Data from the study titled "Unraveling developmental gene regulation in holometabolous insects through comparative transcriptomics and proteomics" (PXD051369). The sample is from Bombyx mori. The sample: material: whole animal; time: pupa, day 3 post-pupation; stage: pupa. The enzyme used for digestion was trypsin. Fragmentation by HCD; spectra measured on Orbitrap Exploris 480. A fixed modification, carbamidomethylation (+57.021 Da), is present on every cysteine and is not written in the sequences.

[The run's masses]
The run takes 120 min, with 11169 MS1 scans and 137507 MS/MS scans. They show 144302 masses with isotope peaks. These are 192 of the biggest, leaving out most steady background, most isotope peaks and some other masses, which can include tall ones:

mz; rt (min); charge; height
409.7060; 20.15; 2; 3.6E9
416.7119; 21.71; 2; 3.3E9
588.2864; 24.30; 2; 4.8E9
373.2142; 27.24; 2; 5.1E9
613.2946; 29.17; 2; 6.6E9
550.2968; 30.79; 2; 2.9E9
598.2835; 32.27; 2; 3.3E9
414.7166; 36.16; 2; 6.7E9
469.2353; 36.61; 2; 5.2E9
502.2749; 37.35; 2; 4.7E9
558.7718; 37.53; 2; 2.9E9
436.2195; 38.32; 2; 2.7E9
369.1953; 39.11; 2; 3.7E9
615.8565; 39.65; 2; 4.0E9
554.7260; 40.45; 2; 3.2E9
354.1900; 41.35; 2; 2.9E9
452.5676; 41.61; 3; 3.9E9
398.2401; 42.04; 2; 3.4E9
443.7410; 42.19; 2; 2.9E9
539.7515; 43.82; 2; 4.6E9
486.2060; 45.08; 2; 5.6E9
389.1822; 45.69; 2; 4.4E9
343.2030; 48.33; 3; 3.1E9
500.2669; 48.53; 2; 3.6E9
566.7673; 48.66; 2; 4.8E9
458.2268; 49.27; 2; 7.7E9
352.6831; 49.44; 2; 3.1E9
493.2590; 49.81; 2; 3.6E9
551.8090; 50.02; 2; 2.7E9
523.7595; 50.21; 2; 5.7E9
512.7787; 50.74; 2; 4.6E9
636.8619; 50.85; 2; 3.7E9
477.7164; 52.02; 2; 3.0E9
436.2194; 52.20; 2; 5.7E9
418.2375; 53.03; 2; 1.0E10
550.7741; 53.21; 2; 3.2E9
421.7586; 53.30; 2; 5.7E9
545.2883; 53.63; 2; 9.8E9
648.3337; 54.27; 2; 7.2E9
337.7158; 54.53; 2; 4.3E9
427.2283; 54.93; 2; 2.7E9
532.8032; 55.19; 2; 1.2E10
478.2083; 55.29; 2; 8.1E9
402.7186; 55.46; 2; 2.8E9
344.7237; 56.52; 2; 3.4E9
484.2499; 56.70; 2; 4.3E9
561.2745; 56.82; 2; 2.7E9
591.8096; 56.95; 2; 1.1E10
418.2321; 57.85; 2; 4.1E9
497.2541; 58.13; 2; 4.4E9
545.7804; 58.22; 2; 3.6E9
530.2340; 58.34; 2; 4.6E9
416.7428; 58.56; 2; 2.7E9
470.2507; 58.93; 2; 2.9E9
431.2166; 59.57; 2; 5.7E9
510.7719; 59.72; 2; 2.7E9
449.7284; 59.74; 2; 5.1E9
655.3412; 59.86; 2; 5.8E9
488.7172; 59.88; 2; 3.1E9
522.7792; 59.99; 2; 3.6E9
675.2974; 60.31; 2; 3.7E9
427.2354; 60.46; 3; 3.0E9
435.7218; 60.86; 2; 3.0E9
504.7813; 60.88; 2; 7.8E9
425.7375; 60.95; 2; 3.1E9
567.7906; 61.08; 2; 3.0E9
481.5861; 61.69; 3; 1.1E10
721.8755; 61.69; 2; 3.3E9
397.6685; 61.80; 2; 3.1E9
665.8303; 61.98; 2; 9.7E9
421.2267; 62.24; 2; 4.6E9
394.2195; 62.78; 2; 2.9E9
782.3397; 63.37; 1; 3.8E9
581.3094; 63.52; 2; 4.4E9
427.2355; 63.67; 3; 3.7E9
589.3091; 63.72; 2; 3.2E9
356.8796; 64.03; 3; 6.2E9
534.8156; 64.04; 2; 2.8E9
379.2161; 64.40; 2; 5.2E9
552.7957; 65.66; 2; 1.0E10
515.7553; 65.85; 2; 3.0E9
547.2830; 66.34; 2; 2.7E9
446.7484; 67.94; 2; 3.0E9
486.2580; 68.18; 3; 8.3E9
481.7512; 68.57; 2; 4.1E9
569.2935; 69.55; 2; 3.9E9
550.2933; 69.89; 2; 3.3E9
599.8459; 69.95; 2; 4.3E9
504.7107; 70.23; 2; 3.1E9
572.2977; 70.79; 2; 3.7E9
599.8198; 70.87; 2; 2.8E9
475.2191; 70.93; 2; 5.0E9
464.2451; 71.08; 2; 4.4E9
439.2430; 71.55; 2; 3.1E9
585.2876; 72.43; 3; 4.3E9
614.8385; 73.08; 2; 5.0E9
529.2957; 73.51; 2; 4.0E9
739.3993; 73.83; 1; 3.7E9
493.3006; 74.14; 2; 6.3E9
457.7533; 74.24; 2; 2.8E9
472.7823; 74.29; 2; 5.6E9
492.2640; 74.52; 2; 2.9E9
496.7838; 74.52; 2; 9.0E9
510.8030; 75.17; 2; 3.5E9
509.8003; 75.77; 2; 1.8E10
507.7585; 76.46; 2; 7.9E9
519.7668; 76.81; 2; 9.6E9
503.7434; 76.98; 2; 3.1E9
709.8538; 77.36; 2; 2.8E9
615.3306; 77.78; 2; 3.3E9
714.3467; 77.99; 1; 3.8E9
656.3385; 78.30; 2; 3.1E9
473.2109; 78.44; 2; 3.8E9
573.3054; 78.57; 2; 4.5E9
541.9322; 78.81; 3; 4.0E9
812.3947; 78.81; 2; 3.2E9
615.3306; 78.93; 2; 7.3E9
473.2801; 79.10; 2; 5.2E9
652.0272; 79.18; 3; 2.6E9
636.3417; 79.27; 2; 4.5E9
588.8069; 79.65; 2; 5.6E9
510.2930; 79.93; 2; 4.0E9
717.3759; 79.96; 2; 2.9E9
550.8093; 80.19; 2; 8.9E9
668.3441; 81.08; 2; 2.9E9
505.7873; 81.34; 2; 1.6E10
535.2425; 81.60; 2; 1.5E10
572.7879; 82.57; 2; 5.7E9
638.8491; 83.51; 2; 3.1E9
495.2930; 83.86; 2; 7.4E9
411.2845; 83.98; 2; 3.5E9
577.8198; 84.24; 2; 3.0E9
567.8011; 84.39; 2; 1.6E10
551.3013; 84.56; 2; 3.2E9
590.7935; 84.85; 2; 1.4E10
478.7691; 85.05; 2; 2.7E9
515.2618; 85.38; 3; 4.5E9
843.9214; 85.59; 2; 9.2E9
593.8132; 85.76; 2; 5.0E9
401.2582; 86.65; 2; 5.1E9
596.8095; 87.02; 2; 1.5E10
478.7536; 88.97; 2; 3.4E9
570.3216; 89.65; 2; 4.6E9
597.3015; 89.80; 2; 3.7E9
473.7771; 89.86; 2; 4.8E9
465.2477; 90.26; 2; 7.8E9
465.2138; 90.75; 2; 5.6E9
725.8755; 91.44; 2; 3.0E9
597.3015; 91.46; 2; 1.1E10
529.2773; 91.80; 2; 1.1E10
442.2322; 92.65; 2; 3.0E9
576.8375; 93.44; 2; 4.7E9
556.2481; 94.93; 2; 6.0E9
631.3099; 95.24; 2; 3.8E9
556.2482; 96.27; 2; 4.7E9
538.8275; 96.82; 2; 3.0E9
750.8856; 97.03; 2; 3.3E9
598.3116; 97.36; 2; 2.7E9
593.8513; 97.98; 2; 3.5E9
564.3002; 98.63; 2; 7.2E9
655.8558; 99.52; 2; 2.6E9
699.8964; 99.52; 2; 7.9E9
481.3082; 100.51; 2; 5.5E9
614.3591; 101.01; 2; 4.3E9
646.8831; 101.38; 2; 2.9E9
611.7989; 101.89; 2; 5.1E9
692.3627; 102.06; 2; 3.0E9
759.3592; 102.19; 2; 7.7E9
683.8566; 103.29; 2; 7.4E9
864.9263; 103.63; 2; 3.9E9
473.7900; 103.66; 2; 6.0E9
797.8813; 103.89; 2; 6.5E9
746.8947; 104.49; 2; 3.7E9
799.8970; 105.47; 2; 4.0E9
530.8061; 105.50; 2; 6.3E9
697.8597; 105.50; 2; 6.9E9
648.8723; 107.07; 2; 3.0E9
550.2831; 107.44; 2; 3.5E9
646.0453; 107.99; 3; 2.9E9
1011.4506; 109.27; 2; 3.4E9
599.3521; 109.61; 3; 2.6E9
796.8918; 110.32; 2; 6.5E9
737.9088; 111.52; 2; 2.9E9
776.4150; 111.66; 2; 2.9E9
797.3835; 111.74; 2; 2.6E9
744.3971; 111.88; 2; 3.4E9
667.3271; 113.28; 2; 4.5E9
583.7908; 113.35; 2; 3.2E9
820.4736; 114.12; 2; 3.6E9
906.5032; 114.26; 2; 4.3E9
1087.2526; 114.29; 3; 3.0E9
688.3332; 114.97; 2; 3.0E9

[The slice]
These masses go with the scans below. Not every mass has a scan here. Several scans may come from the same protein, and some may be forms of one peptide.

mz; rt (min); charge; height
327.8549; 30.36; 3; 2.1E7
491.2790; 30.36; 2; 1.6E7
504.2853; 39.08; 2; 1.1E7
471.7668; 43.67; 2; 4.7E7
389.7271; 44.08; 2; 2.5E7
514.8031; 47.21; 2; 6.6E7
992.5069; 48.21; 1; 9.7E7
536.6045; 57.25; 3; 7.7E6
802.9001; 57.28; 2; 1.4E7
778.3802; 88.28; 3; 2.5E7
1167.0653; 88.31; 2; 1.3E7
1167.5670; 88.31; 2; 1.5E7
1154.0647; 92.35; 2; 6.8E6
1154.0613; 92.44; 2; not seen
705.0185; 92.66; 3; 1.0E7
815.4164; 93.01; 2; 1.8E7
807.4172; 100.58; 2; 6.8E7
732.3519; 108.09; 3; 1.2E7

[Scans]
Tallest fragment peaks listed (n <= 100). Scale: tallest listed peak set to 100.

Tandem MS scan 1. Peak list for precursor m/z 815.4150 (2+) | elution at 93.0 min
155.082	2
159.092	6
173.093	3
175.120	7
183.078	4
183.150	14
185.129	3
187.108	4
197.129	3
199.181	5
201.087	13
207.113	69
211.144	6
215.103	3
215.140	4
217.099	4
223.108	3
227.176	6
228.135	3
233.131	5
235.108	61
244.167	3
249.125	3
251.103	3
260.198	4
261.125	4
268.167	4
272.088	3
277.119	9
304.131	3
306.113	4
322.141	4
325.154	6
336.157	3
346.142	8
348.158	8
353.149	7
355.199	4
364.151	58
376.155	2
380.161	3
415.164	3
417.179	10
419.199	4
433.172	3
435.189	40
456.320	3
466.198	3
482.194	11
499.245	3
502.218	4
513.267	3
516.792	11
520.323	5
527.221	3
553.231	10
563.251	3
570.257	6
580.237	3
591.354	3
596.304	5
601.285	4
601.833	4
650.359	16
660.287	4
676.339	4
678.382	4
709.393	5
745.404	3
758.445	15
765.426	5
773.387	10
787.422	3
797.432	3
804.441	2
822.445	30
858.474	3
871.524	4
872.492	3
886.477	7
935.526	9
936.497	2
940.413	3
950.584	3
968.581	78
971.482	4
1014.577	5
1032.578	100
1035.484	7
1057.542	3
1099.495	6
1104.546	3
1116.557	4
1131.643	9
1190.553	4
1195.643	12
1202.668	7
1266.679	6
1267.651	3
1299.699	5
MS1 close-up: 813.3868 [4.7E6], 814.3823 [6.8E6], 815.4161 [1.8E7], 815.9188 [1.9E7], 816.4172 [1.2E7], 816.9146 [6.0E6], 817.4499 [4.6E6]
Rank 1: SFEAYPIGSSAM[Oxidation]LLK, probability 0.99
Source protein: Hemolin (A0A8R2QSF8)
Marked peaks:
mz,ion
173.093,internal-EA-CO
183.078,internal-EA-H2O
183.150,internal-PI-CO
199.181,internal-LL-CO
201.087,internal-EA
207.113,a2
211.144,internal-PI
217.099,b2-H2O
227.176,internal-LL
233.131,internal-YP-CO
235.108,b2
249.125,internal-FE-CO
260.198,y2
261.125,internal-YP
268.167,internal-PIG
277.119,internal-FE
306.113,internal-SAM[Oxidation]
336.157,a3
346.142,b3-H2O
348.158,internal-FEA
355.199,internal-PIGS
364.151,b3
417.179,b4-H2O
419.199,internal-SAM[Oxidation]L
435.189,b4
456.320,y4-CH4SO
513.267,internal-PIGSSA
516.792,y10++
520.323,y4
580.237,b5-H2O
591.354,y5
678.382,y6
758.445,y8-CH4SO
765.426,y7
822.445,y8
871.524,y9-CH4SO
935.526,y9
968.581,y10-CH4SO
1014.577,y10-H2O
1032.578,y10
1131.643,y11-CH4SO
1195.643,y11
1266.679,y12

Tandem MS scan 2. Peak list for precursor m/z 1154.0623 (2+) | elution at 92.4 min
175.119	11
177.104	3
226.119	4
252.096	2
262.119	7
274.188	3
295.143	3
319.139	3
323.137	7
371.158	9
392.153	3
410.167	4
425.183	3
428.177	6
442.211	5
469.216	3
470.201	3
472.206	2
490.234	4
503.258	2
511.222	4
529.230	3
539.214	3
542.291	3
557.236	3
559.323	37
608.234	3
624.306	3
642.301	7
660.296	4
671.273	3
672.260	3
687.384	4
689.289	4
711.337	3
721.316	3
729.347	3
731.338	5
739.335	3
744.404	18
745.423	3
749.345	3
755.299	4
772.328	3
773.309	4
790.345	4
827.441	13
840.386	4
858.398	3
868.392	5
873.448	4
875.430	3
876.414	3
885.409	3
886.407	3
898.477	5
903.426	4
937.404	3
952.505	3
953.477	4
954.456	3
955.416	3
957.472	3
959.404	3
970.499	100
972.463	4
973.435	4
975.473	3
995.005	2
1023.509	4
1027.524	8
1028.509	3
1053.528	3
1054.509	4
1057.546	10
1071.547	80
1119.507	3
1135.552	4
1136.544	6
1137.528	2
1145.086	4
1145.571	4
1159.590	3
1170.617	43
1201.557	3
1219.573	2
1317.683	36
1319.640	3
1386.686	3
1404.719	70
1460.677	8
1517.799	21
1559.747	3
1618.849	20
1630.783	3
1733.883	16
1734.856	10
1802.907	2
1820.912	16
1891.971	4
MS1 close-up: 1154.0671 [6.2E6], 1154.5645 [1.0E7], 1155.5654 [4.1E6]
Rank 1: FNGPASDTLSFVTPEGQPSTVR, probability 0.90
Source protein: Hemolin (A0A8R2QSF8)
Marked peaks:
mz,ion
175.119,y1
226.119,internal-QP
262.119,b2
274.188,y2
319.139,b3
371.158,internal-PASD
469.216,b5-H2O
470.201,b5-NH3
472.206,internal-PASDT
542.291,y5-NH3
557.236,b6-NH3
559.323,y5
671.273,b7-H2O
672.260,b7-NH3
687.384,y6
689.289,b7
744.404,y7
772.328,b8-H2O
773.309,b8-NH3
790.345,b8
873.448,y8
875.430,a9
885.409,b9-H2O
886.407,b9-NH3
903.426,b9
953.477,y9-NH3
970.499,y9
973.435,b10-NH3
995.005,y19++
1023.509,y20++
1053.528,y10-H2O
1054.509,y10-NH3
1071.547,y10
1119.507,b11-H2O
1137.528,b11
1145.571,prec-NH3++
1170.617,y11
1219.573,b12-NH3
1317.683,y12
1319.640,b13-H2O
1404.719,y13
1517.799,y14
1618.849,y15
1733.883,y16
1802.907,y17-H2O
1820.912,y17

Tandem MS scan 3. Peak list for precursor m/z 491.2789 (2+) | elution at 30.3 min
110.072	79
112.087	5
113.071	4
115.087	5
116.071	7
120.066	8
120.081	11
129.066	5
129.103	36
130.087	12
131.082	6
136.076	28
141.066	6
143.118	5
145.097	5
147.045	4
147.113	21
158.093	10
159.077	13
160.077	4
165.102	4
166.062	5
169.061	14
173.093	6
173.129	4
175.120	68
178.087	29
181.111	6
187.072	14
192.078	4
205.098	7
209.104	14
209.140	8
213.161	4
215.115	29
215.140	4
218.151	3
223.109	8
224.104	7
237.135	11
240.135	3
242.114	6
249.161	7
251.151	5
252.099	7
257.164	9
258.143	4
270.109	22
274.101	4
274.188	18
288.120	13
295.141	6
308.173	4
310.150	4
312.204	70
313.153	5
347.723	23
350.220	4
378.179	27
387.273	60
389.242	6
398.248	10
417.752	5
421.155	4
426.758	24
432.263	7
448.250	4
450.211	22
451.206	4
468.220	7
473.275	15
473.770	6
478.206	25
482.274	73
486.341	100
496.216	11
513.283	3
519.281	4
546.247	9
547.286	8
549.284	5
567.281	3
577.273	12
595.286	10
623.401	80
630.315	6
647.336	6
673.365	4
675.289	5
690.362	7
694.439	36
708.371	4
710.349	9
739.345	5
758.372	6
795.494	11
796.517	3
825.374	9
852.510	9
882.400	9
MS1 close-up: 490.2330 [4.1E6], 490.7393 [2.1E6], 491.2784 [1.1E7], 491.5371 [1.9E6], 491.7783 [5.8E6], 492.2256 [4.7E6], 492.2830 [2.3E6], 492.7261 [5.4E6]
Rank 1: EGTAHVIVR, probability 0.99
Source protein: Hemolin (A0A8R2QSF8)
Marked peaks:
mz,ion
110.072,Imm-H
112.087,Imm-R-NH3
145.097,internal-TA-CO
158.093,y1-NH3
159.077,a2
169.061,b2-H2O
173.093,internal-TA
175.120,y1
181.111,internal-AH-CO
187.072,b2
209.104,internal-AH
209.140,internal-HV-CO
213.161,internal-VI
237.135,internal-HV
257.164,y2-NH3
270.109,b3-H2O
274.188,y2
288.120,b3
308.173,internal-AHV
310.150,internal-TAH
312.204,y5++
347.723,y6++
350.220,internal-HVI
387.273,y3
389.242,y7-H2O++
398.248,y7++
417.752,y8-H2O++
426.758,y8++
468.220,a5
478.206,b5-H2O
482.274,prec-H2O++
486.341,y4
496.216,b5
577.273,b6-H2O
595.286,b6
623.401,y5
690.362,b7-H2O
694.439,y6
708.371,b7
795.494,y7
852.510,y8

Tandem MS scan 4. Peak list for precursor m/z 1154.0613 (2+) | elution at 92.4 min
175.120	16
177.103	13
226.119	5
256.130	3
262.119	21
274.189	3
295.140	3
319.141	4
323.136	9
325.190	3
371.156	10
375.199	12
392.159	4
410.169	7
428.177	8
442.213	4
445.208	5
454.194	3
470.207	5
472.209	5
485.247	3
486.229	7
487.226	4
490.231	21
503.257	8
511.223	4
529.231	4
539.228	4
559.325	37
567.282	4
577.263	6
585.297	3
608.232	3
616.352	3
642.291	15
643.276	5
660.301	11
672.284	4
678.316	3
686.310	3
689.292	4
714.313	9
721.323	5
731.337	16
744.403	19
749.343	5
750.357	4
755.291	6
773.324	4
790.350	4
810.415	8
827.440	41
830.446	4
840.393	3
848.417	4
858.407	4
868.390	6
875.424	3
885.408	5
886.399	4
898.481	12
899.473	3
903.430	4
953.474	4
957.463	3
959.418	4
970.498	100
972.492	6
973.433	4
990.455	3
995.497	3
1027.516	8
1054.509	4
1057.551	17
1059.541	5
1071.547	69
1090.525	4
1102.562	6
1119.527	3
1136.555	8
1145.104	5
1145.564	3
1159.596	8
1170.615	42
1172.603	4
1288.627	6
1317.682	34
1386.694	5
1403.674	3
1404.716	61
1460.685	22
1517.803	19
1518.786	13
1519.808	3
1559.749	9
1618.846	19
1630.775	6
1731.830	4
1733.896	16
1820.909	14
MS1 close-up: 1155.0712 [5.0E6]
The same precursor as scan 2 and at about the same time. Shared peaks include scan 2's y9, y10, y11, y12, y13, y14, y15 and y17.
Rank 1: FNGPASDTLSFVTPEGQPSTVR, probability 0.90
Source protein: Hemolin (A0A8R2QSF8)
Marked peaks:
mz,ion
175.120,y1
226.119,internal-QP
256.130,internal-PAS
262.119,b2
274.189,y2
319.141,b3
371.156,internal-PASD
470.207,b5-NH3
472.209,internal-PASDT
559.325,y5
689.292,b7
744.403,y7
875.424,a9
885.408,b9-H2O
886.399,b9-NH3
903.430,b9
953.474,y9-NH3
970.498,y9
973.433,b10-NH3
990.455,b10
1071.547,y10
1145.564,prec-NH3++
1170.615,y11
1317.682,y12
1386.694,y13-H2O
1404.716,y13
1517.803,y14
1618.846,y15
1820.909,y17

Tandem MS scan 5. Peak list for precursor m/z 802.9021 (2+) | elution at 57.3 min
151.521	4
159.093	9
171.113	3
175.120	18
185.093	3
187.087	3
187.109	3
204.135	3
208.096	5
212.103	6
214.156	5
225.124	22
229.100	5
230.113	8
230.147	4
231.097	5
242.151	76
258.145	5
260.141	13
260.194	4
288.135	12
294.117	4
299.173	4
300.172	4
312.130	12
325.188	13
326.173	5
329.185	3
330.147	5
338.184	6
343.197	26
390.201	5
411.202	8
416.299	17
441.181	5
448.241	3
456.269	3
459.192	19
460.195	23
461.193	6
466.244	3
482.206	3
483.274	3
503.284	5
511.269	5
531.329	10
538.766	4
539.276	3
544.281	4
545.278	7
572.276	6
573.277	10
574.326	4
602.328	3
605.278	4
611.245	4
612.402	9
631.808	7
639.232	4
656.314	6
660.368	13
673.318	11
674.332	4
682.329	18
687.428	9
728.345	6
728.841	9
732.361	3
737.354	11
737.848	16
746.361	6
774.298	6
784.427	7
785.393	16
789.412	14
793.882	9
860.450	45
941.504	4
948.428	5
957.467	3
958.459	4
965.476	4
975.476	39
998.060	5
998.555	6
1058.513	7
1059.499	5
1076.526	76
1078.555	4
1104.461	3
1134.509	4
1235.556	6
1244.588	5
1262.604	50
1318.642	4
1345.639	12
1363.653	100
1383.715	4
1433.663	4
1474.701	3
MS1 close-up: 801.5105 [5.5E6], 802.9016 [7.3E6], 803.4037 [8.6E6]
Rank 1: IQTWTDAEEDRLK, probability 0.99
Source protein: Hemolin (A0A8R2QSF8)
Marked peaks:
mz,ion
159.093,Imm-W
212.103,internal-QT-H2O
214.156,a2
225.124,b2-NH3
230.113,internal-QT
242.151,b2
260.141,internal-TW-CO
260.194,y2
288.135,internal-TW
325.188,b3-H2O
326.173,b3-NH3
343.197,b3
416.299,y3
511.269,b4-H2O
531.329,y4
538.766,y9++
631.808,y10++
660.368,y5
673.318,y11-H2O++
682.329,y11++
737.354,y12-H2O++
737.848,y12-NH3++
746.361,y12++
789.412,y6
860.450,y7
957.467,y8-H2O
958.459,y8-NH3
975.476,y8
1058.513,y9-H2O
1059.499,y9-NH3
1076.526,y9
1244.588,y10-H2O
1262.604,y10
1345.639,y11-H2O
1363.653,y11
Further peaks fit a co-eluting peptide: SVAAAQIEYAAQQQK, charge 2, m/z 803.41; its peaks: b2 187.109, b3 258.145, b4 329.185, y5 602.328, y8 965.476, y9 1078.555

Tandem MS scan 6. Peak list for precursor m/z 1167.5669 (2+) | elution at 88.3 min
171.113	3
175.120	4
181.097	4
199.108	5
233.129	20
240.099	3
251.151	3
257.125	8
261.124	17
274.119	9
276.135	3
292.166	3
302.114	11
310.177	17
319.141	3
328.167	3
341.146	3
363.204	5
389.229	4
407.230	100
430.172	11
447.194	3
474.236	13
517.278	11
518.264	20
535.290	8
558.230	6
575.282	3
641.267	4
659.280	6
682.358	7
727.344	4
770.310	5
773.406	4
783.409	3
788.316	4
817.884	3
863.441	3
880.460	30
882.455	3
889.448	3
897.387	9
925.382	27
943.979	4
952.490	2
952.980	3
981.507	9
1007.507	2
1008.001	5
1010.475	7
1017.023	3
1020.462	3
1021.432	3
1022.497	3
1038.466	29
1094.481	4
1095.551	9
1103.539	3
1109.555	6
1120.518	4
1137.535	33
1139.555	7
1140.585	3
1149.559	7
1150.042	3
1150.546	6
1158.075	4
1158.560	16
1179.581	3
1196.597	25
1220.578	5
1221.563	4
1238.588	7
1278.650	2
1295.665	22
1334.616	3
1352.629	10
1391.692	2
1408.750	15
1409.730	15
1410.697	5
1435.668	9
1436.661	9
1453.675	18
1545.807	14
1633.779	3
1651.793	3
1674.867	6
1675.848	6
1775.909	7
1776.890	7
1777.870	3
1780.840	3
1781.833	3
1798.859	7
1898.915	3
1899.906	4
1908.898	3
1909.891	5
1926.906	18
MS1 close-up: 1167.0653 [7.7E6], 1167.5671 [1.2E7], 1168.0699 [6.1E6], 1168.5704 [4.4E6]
Rank 1: DWQQTEHLVTNTPTFQPYK with an M+1 precursor, probability 0.99
Source protein: Hemolin (A0A8R2QSF8)
Marked peaks:
mz,ion
171.113,internal-TP-CO
181.097,internal-TP-H2O
199.108,internal-TP
233.129,internal-PY-CO
251.151,internal-HL
257.125,internal-QQ
261.124,internal-PY
274.119,a2
276.135,internal-FQ
292.166,y2-H2O
302.114,b2
310.177,y2
407.230,y3
430.172,b3
474.236,internal-PTFQ
517.278,y4-H2O
518.264,y4-NH3
535.290,y4
558.230,b4
641.267,b5-H2O
659.280,b5
682.358,y5
727.344,b12++
770.310,b6-H2O
773.406,y13++
783.409,y6
788.316,b6
817.884,b14-NH3++
863.441,y7-NH3
880.460,y7
897.387,a7
925.382,b7
943.979,y16-NH3++
952.490,y16++
981.507,y8
1007.507,y17-H2O++
1008.001,y17-NH3++
1010.475,a8
1020.462,b8-H2O
1021.432,b8-NH3
1038.466,b8
1095.551,y9
1109.555,y18++
1120.518,b9-NH3
1137.535,b9
1158.560,prec-NH3++
1179.581,y10-NH3
1196.597,y10
1220.578,b10-H2O
1221.563,b10-NH3
1238.588,b10
1278.650,y11-NH3
1295.665,y11
1334.616,b11-H2O
1352.629,b11
1408.750,y12
1435.668,b12-H2O
1436.661,b12-NH3
1453.675,b12
1545.807,y13
1633.779,b14-H2O
1674.867,y14
1775.909,y15
1780.840,b15-H2O
1781.833,b15-NH3
1798.859,b15
1898.915,a16
1899.906,a16 13C
1908.898,b16-H2O
1909.891,b16-NH3
1926.906,b16

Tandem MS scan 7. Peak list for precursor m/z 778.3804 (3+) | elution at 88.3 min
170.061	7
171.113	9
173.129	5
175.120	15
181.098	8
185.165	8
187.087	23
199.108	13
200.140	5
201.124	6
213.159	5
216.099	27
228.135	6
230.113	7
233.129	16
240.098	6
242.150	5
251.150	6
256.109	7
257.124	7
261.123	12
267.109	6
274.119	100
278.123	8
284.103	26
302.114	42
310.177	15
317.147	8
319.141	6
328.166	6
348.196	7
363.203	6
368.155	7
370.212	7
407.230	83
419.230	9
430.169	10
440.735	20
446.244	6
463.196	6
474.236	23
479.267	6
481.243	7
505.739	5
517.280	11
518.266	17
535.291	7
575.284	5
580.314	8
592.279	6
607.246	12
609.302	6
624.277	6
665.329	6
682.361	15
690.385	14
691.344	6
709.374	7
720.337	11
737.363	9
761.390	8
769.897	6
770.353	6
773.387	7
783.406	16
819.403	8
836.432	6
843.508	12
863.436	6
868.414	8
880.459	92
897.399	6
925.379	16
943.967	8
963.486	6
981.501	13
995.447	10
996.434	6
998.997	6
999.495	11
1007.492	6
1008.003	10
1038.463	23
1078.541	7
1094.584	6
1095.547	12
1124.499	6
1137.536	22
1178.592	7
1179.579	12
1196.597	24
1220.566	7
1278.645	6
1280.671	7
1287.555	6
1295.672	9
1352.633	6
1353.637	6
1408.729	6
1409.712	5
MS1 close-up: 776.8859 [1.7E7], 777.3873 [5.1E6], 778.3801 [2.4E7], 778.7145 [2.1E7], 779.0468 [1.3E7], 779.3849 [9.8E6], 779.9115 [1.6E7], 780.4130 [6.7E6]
Rank 1: DWQQTEHLVTNTPTFQPYK, probability 0.99
Source protein: Hemolin (A0A8R2QSF8)
Marked peaks:
mz,ion
171.113,internal-TP-CO
173.129,internal-VT-CO
181.098,internal-TP-H2O
185.165,internal-LV-CO
199.108,internal-TP
201.124,internal-VT
213.159,internal-LV
216.099,internal-TN
230.113,internal-QT
233.129,internal-PY-CO
251.150,internal-HL
257.124,internal-QQ
261.123,internal-PY
267.109,internal-EH
274.119,a2
284.103,b2-H2O
302.114,b2
310.177,y2
317.147,internal-TNT
368.155,internal-TEH
407.230,y3
430.169,b3
440.735,y7++
463.196,b7++
474.236,internal-PTFQ
481.243,internal-TEHL
517.280,y4-H2O
518.266,y4-NH3
535.291,y4
665.329,y5-NH3
682.361,y5
783.406,y6
863.436,y7-NH3
880.459,y7
925.379,b7
943.967,y16-NH3++
963.486,y8-H2O
981.501,y8
1007.492,y17-H2O++
1008.003,y17-NH3++
1038.463,b8
1078.541,y9-NH3
1095.547,y9
1137.536,b9
1178.592,y10-H2O
1179.579,y10-NH3
1196.597,y10
1220.566,b10-H2O
1278.645,y11-NH3
1295.672,y11
1352.633,b11
1353.637,b11 13C
1408.729,y12

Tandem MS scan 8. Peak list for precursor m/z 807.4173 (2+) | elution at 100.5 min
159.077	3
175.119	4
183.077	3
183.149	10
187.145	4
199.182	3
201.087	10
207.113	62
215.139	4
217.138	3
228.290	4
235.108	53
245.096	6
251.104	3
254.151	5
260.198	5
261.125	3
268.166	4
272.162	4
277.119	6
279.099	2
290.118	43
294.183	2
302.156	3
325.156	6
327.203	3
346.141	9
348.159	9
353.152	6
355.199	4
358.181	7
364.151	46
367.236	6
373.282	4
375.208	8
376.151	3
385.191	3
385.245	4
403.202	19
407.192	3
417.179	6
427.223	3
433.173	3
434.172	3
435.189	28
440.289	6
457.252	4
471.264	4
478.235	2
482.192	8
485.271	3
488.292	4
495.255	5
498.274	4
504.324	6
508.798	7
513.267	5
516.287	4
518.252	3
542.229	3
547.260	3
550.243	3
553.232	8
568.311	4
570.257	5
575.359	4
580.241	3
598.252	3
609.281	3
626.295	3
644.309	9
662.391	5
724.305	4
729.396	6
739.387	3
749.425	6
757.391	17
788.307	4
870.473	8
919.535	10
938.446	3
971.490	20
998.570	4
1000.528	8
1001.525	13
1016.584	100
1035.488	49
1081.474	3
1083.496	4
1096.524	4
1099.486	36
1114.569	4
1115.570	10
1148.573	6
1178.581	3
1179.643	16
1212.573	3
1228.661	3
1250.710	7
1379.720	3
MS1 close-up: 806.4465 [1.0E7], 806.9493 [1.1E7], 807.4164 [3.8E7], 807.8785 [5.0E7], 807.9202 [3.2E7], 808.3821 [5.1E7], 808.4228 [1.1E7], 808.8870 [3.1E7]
Against scan 1, the neutral mass is about 16.00 Da lighter. Shared peaks include scan 1's b2, b3, b4 and y2. Moved by the same mass: that scan's y4 to 504.324, y5 to 575.359, y6 to 662.391, y7 to 749.425, y9 to 919.535.
Rank 1: SFEAYPIGSSAMLLK, probability 0.99
Source protein: Hemolin (A0A8R2QSF8)
Marked peaks:
mz,ion
183.077,internal-EA-H2O
201.087,internal-EA
207.113,a2
235.108,b2
260.198,y2
261.125,internal-YP
268.166,internal-PIG
277.119,internal-FE
346.141,b3-H2O
348.159,internal-FEA
355.199,internal-PIGS
364.151,b3
373.282,y3
407.192,a4
417.179,b4-H2O
435.189,b4
504.324,y4
508.798,y10++
513.267,internal-PIGSSA
570.257,a5
575.359,y5
580.241,b5-H2O
598.252,b5
662.391,y6
749.425,y7
919.535,y9
998.570,y10-H2O
1016.584,y10
1179.643,y11
1379.720,y13
Further peaks fit a co-eluting peptide: TGMLLPTLDMTM[Oxidation]M[Oxidation]K, charge 2, m/z 807.88; its peaks: b2 159.077, b3 290.118, b4 403.202, b5 516.287, y4 542.229, y9 1099.486, y10 1212.573

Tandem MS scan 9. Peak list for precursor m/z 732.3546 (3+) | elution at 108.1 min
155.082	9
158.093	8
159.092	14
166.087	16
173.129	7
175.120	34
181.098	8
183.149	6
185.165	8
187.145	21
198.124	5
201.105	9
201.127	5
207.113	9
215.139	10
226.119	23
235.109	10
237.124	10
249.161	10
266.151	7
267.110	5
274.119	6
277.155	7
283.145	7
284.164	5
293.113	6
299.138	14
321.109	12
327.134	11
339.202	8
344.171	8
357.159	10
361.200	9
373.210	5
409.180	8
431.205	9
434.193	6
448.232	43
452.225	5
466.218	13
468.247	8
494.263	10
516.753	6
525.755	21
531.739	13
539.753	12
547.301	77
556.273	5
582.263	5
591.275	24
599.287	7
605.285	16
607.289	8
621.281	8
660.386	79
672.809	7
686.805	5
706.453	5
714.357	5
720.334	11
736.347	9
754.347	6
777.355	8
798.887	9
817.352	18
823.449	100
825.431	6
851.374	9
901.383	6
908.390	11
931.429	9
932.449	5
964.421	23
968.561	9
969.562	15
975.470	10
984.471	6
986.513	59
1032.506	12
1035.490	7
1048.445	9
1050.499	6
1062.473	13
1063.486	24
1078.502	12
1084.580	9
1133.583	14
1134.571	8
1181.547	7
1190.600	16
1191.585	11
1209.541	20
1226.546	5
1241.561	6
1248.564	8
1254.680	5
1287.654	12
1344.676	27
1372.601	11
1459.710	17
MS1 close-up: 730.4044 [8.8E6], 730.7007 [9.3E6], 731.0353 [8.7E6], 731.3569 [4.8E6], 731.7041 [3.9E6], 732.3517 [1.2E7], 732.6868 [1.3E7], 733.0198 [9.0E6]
Rank 1: MPQIEHN[Deamidated]GPGFYYLVSWR, probability 0.99
Source protein: Hemolin (A0A8R2QSF8)
Marked peaks:
mz,ion
155.082,internal-GP
158.093,y1-NH3
159.092,Imm-W
175.120,y1
198.124,internal-PQ-CO
201.105,a2
226.119,internal-PQ
249.161,internal-YL-CO
267.110,internal-EH
274.119,internal-SW
277.155,internal-YL
299.138,internal-YY-CO
327.134,internal-YY
339.202,internal-PQI
344.171,y2-NH3
357.159,b3
361.200,y2
431.205,y3-NH3
448.232,y3
468.247,internal-PQIE
531.739,b10++
547.301,y4
582.263,b5-NH3
599.287,b5
660.386,y5
686.805,b12++
720.334,internal-PQIEHN[Deamidated]
736.347,b6
798.887,y13++
823.449,y6
851.374,b7
908.390,b8
975.470,y16-NH3++
986.513,y7
1032.506,y17++
1062.473,b10
1133.583,y8
1181.547,a11
1190.600,y9
1209.541,b11
1287.654,y10
1344.676,y11
1372.601,b12
1459.710,y12

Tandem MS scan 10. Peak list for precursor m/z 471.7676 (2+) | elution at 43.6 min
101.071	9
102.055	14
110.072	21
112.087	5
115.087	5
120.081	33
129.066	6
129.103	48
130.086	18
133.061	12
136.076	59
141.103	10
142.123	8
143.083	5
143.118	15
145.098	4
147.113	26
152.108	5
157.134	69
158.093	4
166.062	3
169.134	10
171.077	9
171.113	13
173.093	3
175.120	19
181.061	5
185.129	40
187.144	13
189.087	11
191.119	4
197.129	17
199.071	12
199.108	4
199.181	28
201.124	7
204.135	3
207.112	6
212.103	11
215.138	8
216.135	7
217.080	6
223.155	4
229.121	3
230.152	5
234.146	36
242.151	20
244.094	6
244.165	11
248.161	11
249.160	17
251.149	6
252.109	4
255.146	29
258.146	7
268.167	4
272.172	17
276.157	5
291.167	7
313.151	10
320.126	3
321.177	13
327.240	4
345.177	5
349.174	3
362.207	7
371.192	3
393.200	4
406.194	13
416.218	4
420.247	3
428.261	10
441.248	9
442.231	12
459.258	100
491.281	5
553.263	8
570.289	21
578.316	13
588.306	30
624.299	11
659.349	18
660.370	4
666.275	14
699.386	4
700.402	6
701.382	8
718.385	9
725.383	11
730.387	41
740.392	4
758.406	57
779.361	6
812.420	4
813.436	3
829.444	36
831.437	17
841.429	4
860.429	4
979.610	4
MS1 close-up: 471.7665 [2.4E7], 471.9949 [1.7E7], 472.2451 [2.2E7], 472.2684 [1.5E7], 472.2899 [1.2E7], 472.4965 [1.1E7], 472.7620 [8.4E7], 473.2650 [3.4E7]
Rank 1: LAGLEPNTK, probability 0.99
Source protein: Hemolin (A0A8R2QSF8)
Marked peaks:
mz,ion
102.055,Imm-E
129.103,y1-H2O
130.086,y1-NH3
147.113,y1
157.134,a2
185.129,b2
230.152,y2-H2O
242.151,b3
248.161,y2
313.151,internal-PNT
345.177,y3-NH3
362.207,y3
371.192,y7-NH3++
441.248,y4-H2O
442.231,y4-NH3
459.258,y4
570.289,y5-H2O
588.306,y5
701.382,y6
740.392,y7-H2O
758.406,y7
812.420,y8-NH3
829.444,y8

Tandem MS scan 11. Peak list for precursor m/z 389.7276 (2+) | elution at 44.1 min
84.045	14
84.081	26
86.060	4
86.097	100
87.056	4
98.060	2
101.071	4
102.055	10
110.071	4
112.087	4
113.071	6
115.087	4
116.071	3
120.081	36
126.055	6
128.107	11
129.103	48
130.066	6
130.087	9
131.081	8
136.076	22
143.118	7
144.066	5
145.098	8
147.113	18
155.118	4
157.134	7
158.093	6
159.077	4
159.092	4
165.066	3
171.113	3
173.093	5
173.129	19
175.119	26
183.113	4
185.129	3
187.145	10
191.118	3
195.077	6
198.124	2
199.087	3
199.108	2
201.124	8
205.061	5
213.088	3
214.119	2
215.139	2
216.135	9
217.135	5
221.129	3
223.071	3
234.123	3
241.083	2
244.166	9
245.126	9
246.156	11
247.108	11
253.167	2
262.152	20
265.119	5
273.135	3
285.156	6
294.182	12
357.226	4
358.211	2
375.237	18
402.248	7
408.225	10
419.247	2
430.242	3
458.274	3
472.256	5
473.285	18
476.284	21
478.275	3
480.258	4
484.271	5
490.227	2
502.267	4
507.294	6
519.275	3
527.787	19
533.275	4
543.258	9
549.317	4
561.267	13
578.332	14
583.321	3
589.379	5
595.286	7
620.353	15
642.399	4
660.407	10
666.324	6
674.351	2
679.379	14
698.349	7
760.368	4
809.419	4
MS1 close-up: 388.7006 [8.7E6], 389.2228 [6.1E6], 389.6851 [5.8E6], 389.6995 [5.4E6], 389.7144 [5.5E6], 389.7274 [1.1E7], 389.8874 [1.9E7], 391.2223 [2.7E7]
Rank 1: VTAVNFK, probability 0.95
Source protein: Hemolin (A0A8R2QSF8)
Marked peaks:
mz,ion
84.081,Imm-K-NH3
87.056,Imm-N
120.081,Imm-F
129.103,y1-H2O
130.087,y1-NH3
147.113,y1
173.129,a2
183.113,b2-H2O
201.124,b2
244.166,a3
294.182,y2
408.225,y3
507.294,y4
578.332,y5
679.379,y6

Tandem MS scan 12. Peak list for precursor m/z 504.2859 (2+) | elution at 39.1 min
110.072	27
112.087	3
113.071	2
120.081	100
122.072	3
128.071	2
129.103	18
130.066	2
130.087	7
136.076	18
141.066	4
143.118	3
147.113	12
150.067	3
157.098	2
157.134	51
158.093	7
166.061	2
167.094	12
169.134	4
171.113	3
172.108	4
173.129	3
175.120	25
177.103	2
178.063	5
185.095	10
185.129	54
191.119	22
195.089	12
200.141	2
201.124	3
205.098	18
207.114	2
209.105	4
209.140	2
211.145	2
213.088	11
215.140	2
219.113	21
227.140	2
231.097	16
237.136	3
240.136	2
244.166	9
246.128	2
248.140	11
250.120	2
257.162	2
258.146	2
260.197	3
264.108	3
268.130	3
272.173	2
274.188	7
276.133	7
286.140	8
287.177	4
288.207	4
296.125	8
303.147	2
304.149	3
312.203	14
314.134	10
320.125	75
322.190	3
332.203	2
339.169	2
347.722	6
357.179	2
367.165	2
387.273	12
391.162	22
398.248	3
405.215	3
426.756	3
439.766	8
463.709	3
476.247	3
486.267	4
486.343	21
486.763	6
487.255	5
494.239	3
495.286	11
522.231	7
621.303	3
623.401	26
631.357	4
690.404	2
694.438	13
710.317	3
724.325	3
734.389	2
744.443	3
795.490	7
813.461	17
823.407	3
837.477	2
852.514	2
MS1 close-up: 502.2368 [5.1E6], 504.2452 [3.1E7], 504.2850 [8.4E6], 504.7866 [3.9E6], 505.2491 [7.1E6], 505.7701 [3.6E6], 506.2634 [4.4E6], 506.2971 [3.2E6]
Compared with scan 3, this peptide measures about 26.01 Da heavier. The peaks in common include scan 3's y5, y5++, y6, y6++, y7, y7++, y8 and y8++. Shifted by that mass: that scan's b2 to 213.088, b3 to 314.134, b5 to 522.231, b6 to 621.303, b7 to 734.389.
Rank 1: [Delta:H(2)C(2)]-EGTAHVIVR, probability 0.80 or something else, probability 0.20
Source protein: Hemolin (A0A8R2QSF8), if the peptide is right
Marked peaks:
mz,ion
110.072,Imm-H
112.087,Imm-R-NH3
128.071,a1
158.093,y1-NH3
175.120,y1
185.095,a2
213.088,b2
257.162,y2-NH3
274.188,y2
286.140,a3
296.125,b3-H2O
312.203,y5++
314.134,b3
347.722,y6++
367.165,b4-H2O
387.273,y3
398.248,y7++
426.756,y8++
486.343,y4
494.239,a5
495.286,prec-H2O++
522.231,b5
621.303,b6
623.401,y5
694.438,y6
734.389,b7
795.490,y7
852.514,y8

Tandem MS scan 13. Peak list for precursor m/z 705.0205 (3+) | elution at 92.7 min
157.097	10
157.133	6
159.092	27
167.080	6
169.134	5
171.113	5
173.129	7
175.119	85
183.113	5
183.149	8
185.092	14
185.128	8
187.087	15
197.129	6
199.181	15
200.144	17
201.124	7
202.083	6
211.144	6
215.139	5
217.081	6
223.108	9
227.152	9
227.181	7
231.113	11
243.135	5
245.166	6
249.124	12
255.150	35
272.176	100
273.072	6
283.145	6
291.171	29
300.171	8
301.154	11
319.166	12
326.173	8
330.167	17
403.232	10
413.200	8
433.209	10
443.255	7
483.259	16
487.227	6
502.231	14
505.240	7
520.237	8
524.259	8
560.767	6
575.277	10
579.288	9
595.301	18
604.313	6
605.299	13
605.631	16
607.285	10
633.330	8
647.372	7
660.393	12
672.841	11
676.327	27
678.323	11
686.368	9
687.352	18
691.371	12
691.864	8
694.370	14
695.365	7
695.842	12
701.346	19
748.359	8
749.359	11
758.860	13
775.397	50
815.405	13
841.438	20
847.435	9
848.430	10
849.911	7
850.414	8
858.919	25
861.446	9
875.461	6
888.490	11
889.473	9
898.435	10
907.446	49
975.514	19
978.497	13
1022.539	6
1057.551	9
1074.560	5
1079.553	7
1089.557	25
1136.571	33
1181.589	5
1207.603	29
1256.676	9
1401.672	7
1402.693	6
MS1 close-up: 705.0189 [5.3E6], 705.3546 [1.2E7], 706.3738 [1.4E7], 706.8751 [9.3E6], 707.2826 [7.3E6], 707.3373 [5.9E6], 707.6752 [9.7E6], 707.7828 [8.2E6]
Rank 1: WIPSLDGHAGTHFVAWYR, probability 0.99
Source protein: Hemolin (A0A8R2QSF8)
Marked peaks:
mz,ion
159.092,Imm-W
175.119,y1
272.176,a2
300.171,b2
524.259,y3
595.301,y4
605.299,y16+++
605.631,y16+++ 13C
607.285,internal-PSLDGH
672.841,y11++
694.370,y5
701.346,y12++
758.860,y13++
815.405,y14++
841.438,y6
849.911,y15-H2O++
850.414,y15-H2O++ 13C
858.919,y15++
898.435,y16-H2O++
907.446,y16++
978.497,y7
1079.553,y8
1136.571,y9
1207.603,y10

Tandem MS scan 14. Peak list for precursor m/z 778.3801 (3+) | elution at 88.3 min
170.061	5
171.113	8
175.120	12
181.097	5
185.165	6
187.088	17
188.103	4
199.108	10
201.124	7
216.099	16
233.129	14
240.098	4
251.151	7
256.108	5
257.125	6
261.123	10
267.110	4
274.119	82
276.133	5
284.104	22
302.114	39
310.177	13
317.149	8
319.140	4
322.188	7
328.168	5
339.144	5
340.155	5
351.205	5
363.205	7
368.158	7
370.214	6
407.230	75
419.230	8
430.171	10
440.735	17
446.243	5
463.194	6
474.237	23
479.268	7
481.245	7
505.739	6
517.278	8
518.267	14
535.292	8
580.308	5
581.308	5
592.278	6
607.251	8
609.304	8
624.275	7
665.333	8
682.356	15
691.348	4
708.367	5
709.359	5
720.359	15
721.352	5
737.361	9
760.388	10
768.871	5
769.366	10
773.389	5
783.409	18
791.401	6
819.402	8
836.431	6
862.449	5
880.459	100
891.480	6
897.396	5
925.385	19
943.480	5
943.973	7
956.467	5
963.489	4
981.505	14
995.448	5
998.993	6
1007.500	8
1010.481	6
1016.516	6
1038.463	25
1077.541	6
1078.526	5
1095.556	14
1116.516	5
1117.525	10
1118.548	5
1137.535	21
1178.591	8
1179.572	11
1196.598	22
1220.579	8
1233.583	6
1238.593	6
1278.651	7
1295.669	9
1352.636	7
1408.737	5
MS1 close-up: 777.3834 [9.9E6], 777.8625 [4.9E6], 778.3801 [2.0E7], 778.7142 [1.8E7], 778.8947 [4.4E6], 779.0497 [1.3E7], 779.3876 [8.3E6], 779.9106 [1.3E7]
Same precursor as scan 7 and at about the same time. Recurring here: scan 7's y6, y7, y7++, y8, y9, y10, y11 and y12.
Rank 1: DWQQTEHLVTNTPTFQPYK, probability 0.99
Source protein: Hemolin (A0A8R2QSF8)
Marked peaks:
mz,ion
171.113,internal-TP-CO
181.097,internal-TP-H2O
188.103,internal-TN-CO
199.108,internal-TP
201.124,internal-VT
216.099,internal-TN
233.129,internal-PY-CO
251.151,internal-HL
257.125,internal-QQ
261.123,internal-PY
267.110,internal-EH
274.119,a2
276.133,internal-FQ
284.104,b2-H2O
302.114,b2
310.177,y2
317.149,internal-TNT
368.158,internal-TEH
407.230,y3
430.171,b3
440.735,y7++
463.194,b7++
474.237,internal-PTFQ
481.245,internal-TEHL
517.278,y4-H2O
518.267,y4-NH3
535.292,y4
665.333,y5-NH3
682.356,y5
783.409,y6
862.449,y7-H2O
880.459,y7
925.385,b7
943.480,y16-H2O++
943.973,y16-NH3++
963.489,y8-H2O
981.505,y8
1007.500,y17-H2O++
1016.516,y17++
1038.463,b8
1077.541,y9-H2O
1078.526,y9-NH3
1095.556,y9
1137.535,b9
1178.591,y10-H2O
1179.572,y10-NH3
1196.598,y10
1220.579,b10-H2O
1238.593,b10
1278.651,y11-NH3
1295.669,y11
1352.636,b11
1408.737,y12

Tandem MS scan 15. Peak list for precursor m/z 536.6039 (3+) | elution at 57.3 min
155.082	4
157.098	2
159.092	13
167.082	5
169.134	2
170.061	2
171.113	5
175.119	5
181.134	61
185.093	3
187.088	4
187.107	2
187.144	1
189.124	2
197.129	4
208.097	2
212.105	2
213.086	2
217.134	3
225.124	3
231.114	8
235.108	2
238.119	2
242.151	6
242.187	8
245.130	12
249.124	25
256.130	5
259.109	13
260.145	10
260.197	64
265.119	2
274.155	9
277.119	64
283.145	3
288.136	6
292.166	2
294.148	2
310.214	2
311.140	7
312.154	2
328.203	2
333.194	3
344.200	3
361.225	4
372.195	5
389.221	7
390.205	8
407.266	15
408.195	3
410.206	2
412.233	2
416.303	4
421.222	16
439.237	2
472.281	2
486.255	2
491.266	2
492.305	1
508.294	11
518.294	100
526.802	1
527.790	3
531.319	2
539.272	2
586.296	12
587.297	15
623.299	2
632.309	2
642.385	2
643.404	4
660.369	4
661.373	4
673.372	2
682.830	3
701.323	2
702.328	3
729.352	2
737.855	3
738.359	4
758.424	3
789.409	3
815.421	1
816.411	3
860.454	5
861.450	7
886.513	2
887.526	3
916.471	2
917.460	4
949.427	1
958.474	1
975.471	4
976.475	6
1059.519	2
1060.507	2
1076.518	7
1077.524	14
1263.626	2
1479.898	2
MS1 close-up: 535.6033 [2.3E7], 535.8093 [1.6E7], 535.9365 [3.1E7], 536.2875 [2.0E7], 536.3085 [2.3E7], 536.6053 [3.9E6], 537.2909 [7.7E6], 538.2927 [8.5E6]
Rank 1: IQTWTDAEEDRLK with an M+3 precursor, probability 0.99
Source protein: Hemolin (A0A8R2QSF8)
Marked peaks:
mz,ion
159.092,Imm-W
225.124,b2-NH3
242.151,b2
242.187,y2-H2O
260.197,y2
416.303,y3
531.319,y4
623.299,y10-NH3++
660.369,y5
661.373,y5 13C
737.855,y12-NH3++
738.359,y12-NH3++ 13C
789.409,y6
860.454,y7
861.450,y7 13C
975.471,y8
976.475,y8 13C
1076.518,y9
1077.524,y9 13C

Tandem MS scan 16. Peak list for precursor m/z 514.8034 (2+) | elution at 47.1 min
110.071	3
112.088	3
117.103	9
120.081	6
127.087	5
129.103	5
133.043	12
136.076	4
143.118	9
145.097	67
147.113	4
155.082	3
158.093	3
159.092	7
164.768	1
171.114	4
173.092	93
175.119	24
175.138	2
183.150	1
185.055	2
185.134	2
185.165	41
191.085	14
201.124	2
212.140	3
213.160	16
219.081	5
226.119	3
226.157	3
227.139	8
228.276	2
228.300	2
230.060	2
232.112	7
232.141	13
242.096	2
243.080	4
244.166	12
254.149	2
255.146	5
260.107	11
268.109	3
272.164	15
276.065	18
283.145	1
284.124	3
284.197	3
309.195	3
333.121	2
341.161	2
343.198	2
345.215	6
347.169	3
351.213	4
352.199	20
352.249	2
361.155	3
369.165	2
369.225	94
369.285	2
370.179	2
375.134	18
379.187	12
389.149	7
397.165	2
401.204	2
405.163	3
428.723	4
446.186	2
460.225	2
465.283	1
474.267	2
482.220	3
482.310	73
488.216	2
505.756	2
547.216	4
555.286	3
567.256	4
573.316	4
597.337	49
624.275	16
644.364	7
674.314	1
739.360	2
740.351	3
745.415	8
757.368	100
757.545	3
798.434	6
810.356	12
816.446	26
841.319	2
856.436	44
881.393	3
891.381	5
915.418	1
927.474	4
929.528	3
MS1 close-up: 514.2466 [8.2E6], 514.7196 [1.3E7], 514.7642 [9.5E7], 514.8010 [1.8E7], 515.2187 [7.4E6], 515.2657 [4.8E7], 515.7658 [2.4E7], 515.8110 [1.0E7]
Rank 1: VIATAVETPK, probability 0.90
Source protein: Hemolin (A0A8R2QSF8)
Marked peaks:
mz,ion
129.103,y1-H2O
147.113,y1
185.165,a2
213.160,b2
226.157,y2-H2O
227.139,y2-NH3
244.166,y2
284.197,b3
345.215,y3
573.316,y5
644.364,y6
745.415,y7
798.434,y8-H2O
816.446,y8
929.528,y9
Further peaks fit a co-eluting peptide: TAVCDIPPR, charge 2, m/z 514.76; its peaks: b2 173.092, y1 175.119, y3 369.225, y4 482.310, b5 547.216, y5 597.337, y6 757.368, y7 856.436, y8 927.474

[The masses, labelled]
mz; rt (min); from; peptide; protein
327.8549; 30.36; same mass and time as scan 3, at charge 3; EGTAHVIVR; Hemolin (A0A8R2QSF8)
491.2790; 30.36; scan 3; EGTAHVIVR; Hemolin (A0A8R2QSF8)
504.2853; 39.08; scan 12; [Delta:H(2)C(2)]-EGTAHVIVR (uncertain); Hemolin (A0A8R2QSF8), if the peptide is right
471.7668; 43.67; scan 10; LAGLEPNTK; Hemolin (A0A8R2QSF8)
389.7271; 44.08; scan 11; VTAVNFK; Hemolin (A0A8R2QSF8)
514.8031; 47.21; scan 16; VIATAVETPK; Hemolin (A0A8R2QSF8)
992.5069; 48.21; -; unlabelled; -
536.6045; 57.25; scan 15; IQTWTDAEEDRLK with an M+3 precursor; Hemolin (A0A8R2QSF8)
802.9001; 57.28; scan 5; IQTWTDAEEDRLK; Hemolin (A0A8R2QSF8)
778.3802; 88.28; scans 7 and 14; DWQQTEHLVTNTPTFQPYK; Hemolin (A0A8R2QSF8)
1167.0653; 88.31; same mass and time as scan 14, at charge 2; DWQQTEHLVTNTPTFQPYK; Hemolin (A0A8R2QSF8)
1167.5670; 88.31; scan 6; DWQQTEHLVTNTPTFQPYK with an M+1 precursor; Hemolin (A0A8R2QSF8)
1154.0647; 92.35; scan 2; FNGPASDTLSFVTPEGQPSTVR; Hemolin (A0A8R2QSF8)
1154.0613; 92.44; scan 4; FNGPASDTLSFVTPEGQPSTVR; Hemolin (A0A8R2QSF8)
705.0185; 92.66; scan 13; WIPSLDGHAGTHFVAWYR; Hemolin (A0A8R2QSF8)
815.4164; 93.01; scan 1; SFEAYPIGSSAM[Oxidation]LLK; Hemolin (A0A8R2QSF8)
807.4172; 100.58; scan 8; SFEAYPIGSSAMLLK; Hemolin (A0A8R2QSF8)
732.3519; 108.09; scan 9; MPQIEHN[Deamidated]GPGFYYLVSWR; Hemolin (A0A8R2QSF8)

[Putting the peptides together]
- Scans 1, 2, 3, 4, 5, 6, 7, 8, 9, 10, 11, 13, 14, 15 and 16: 10 peptides of Hemolin (A0A8R2QSF8). These scans cover residues 731-748, 763-781, 784-790, 848-860, 893-929, 950-959, 974-982 and 1027-1053 of its 1255 residues. Scan 12 may belong here too.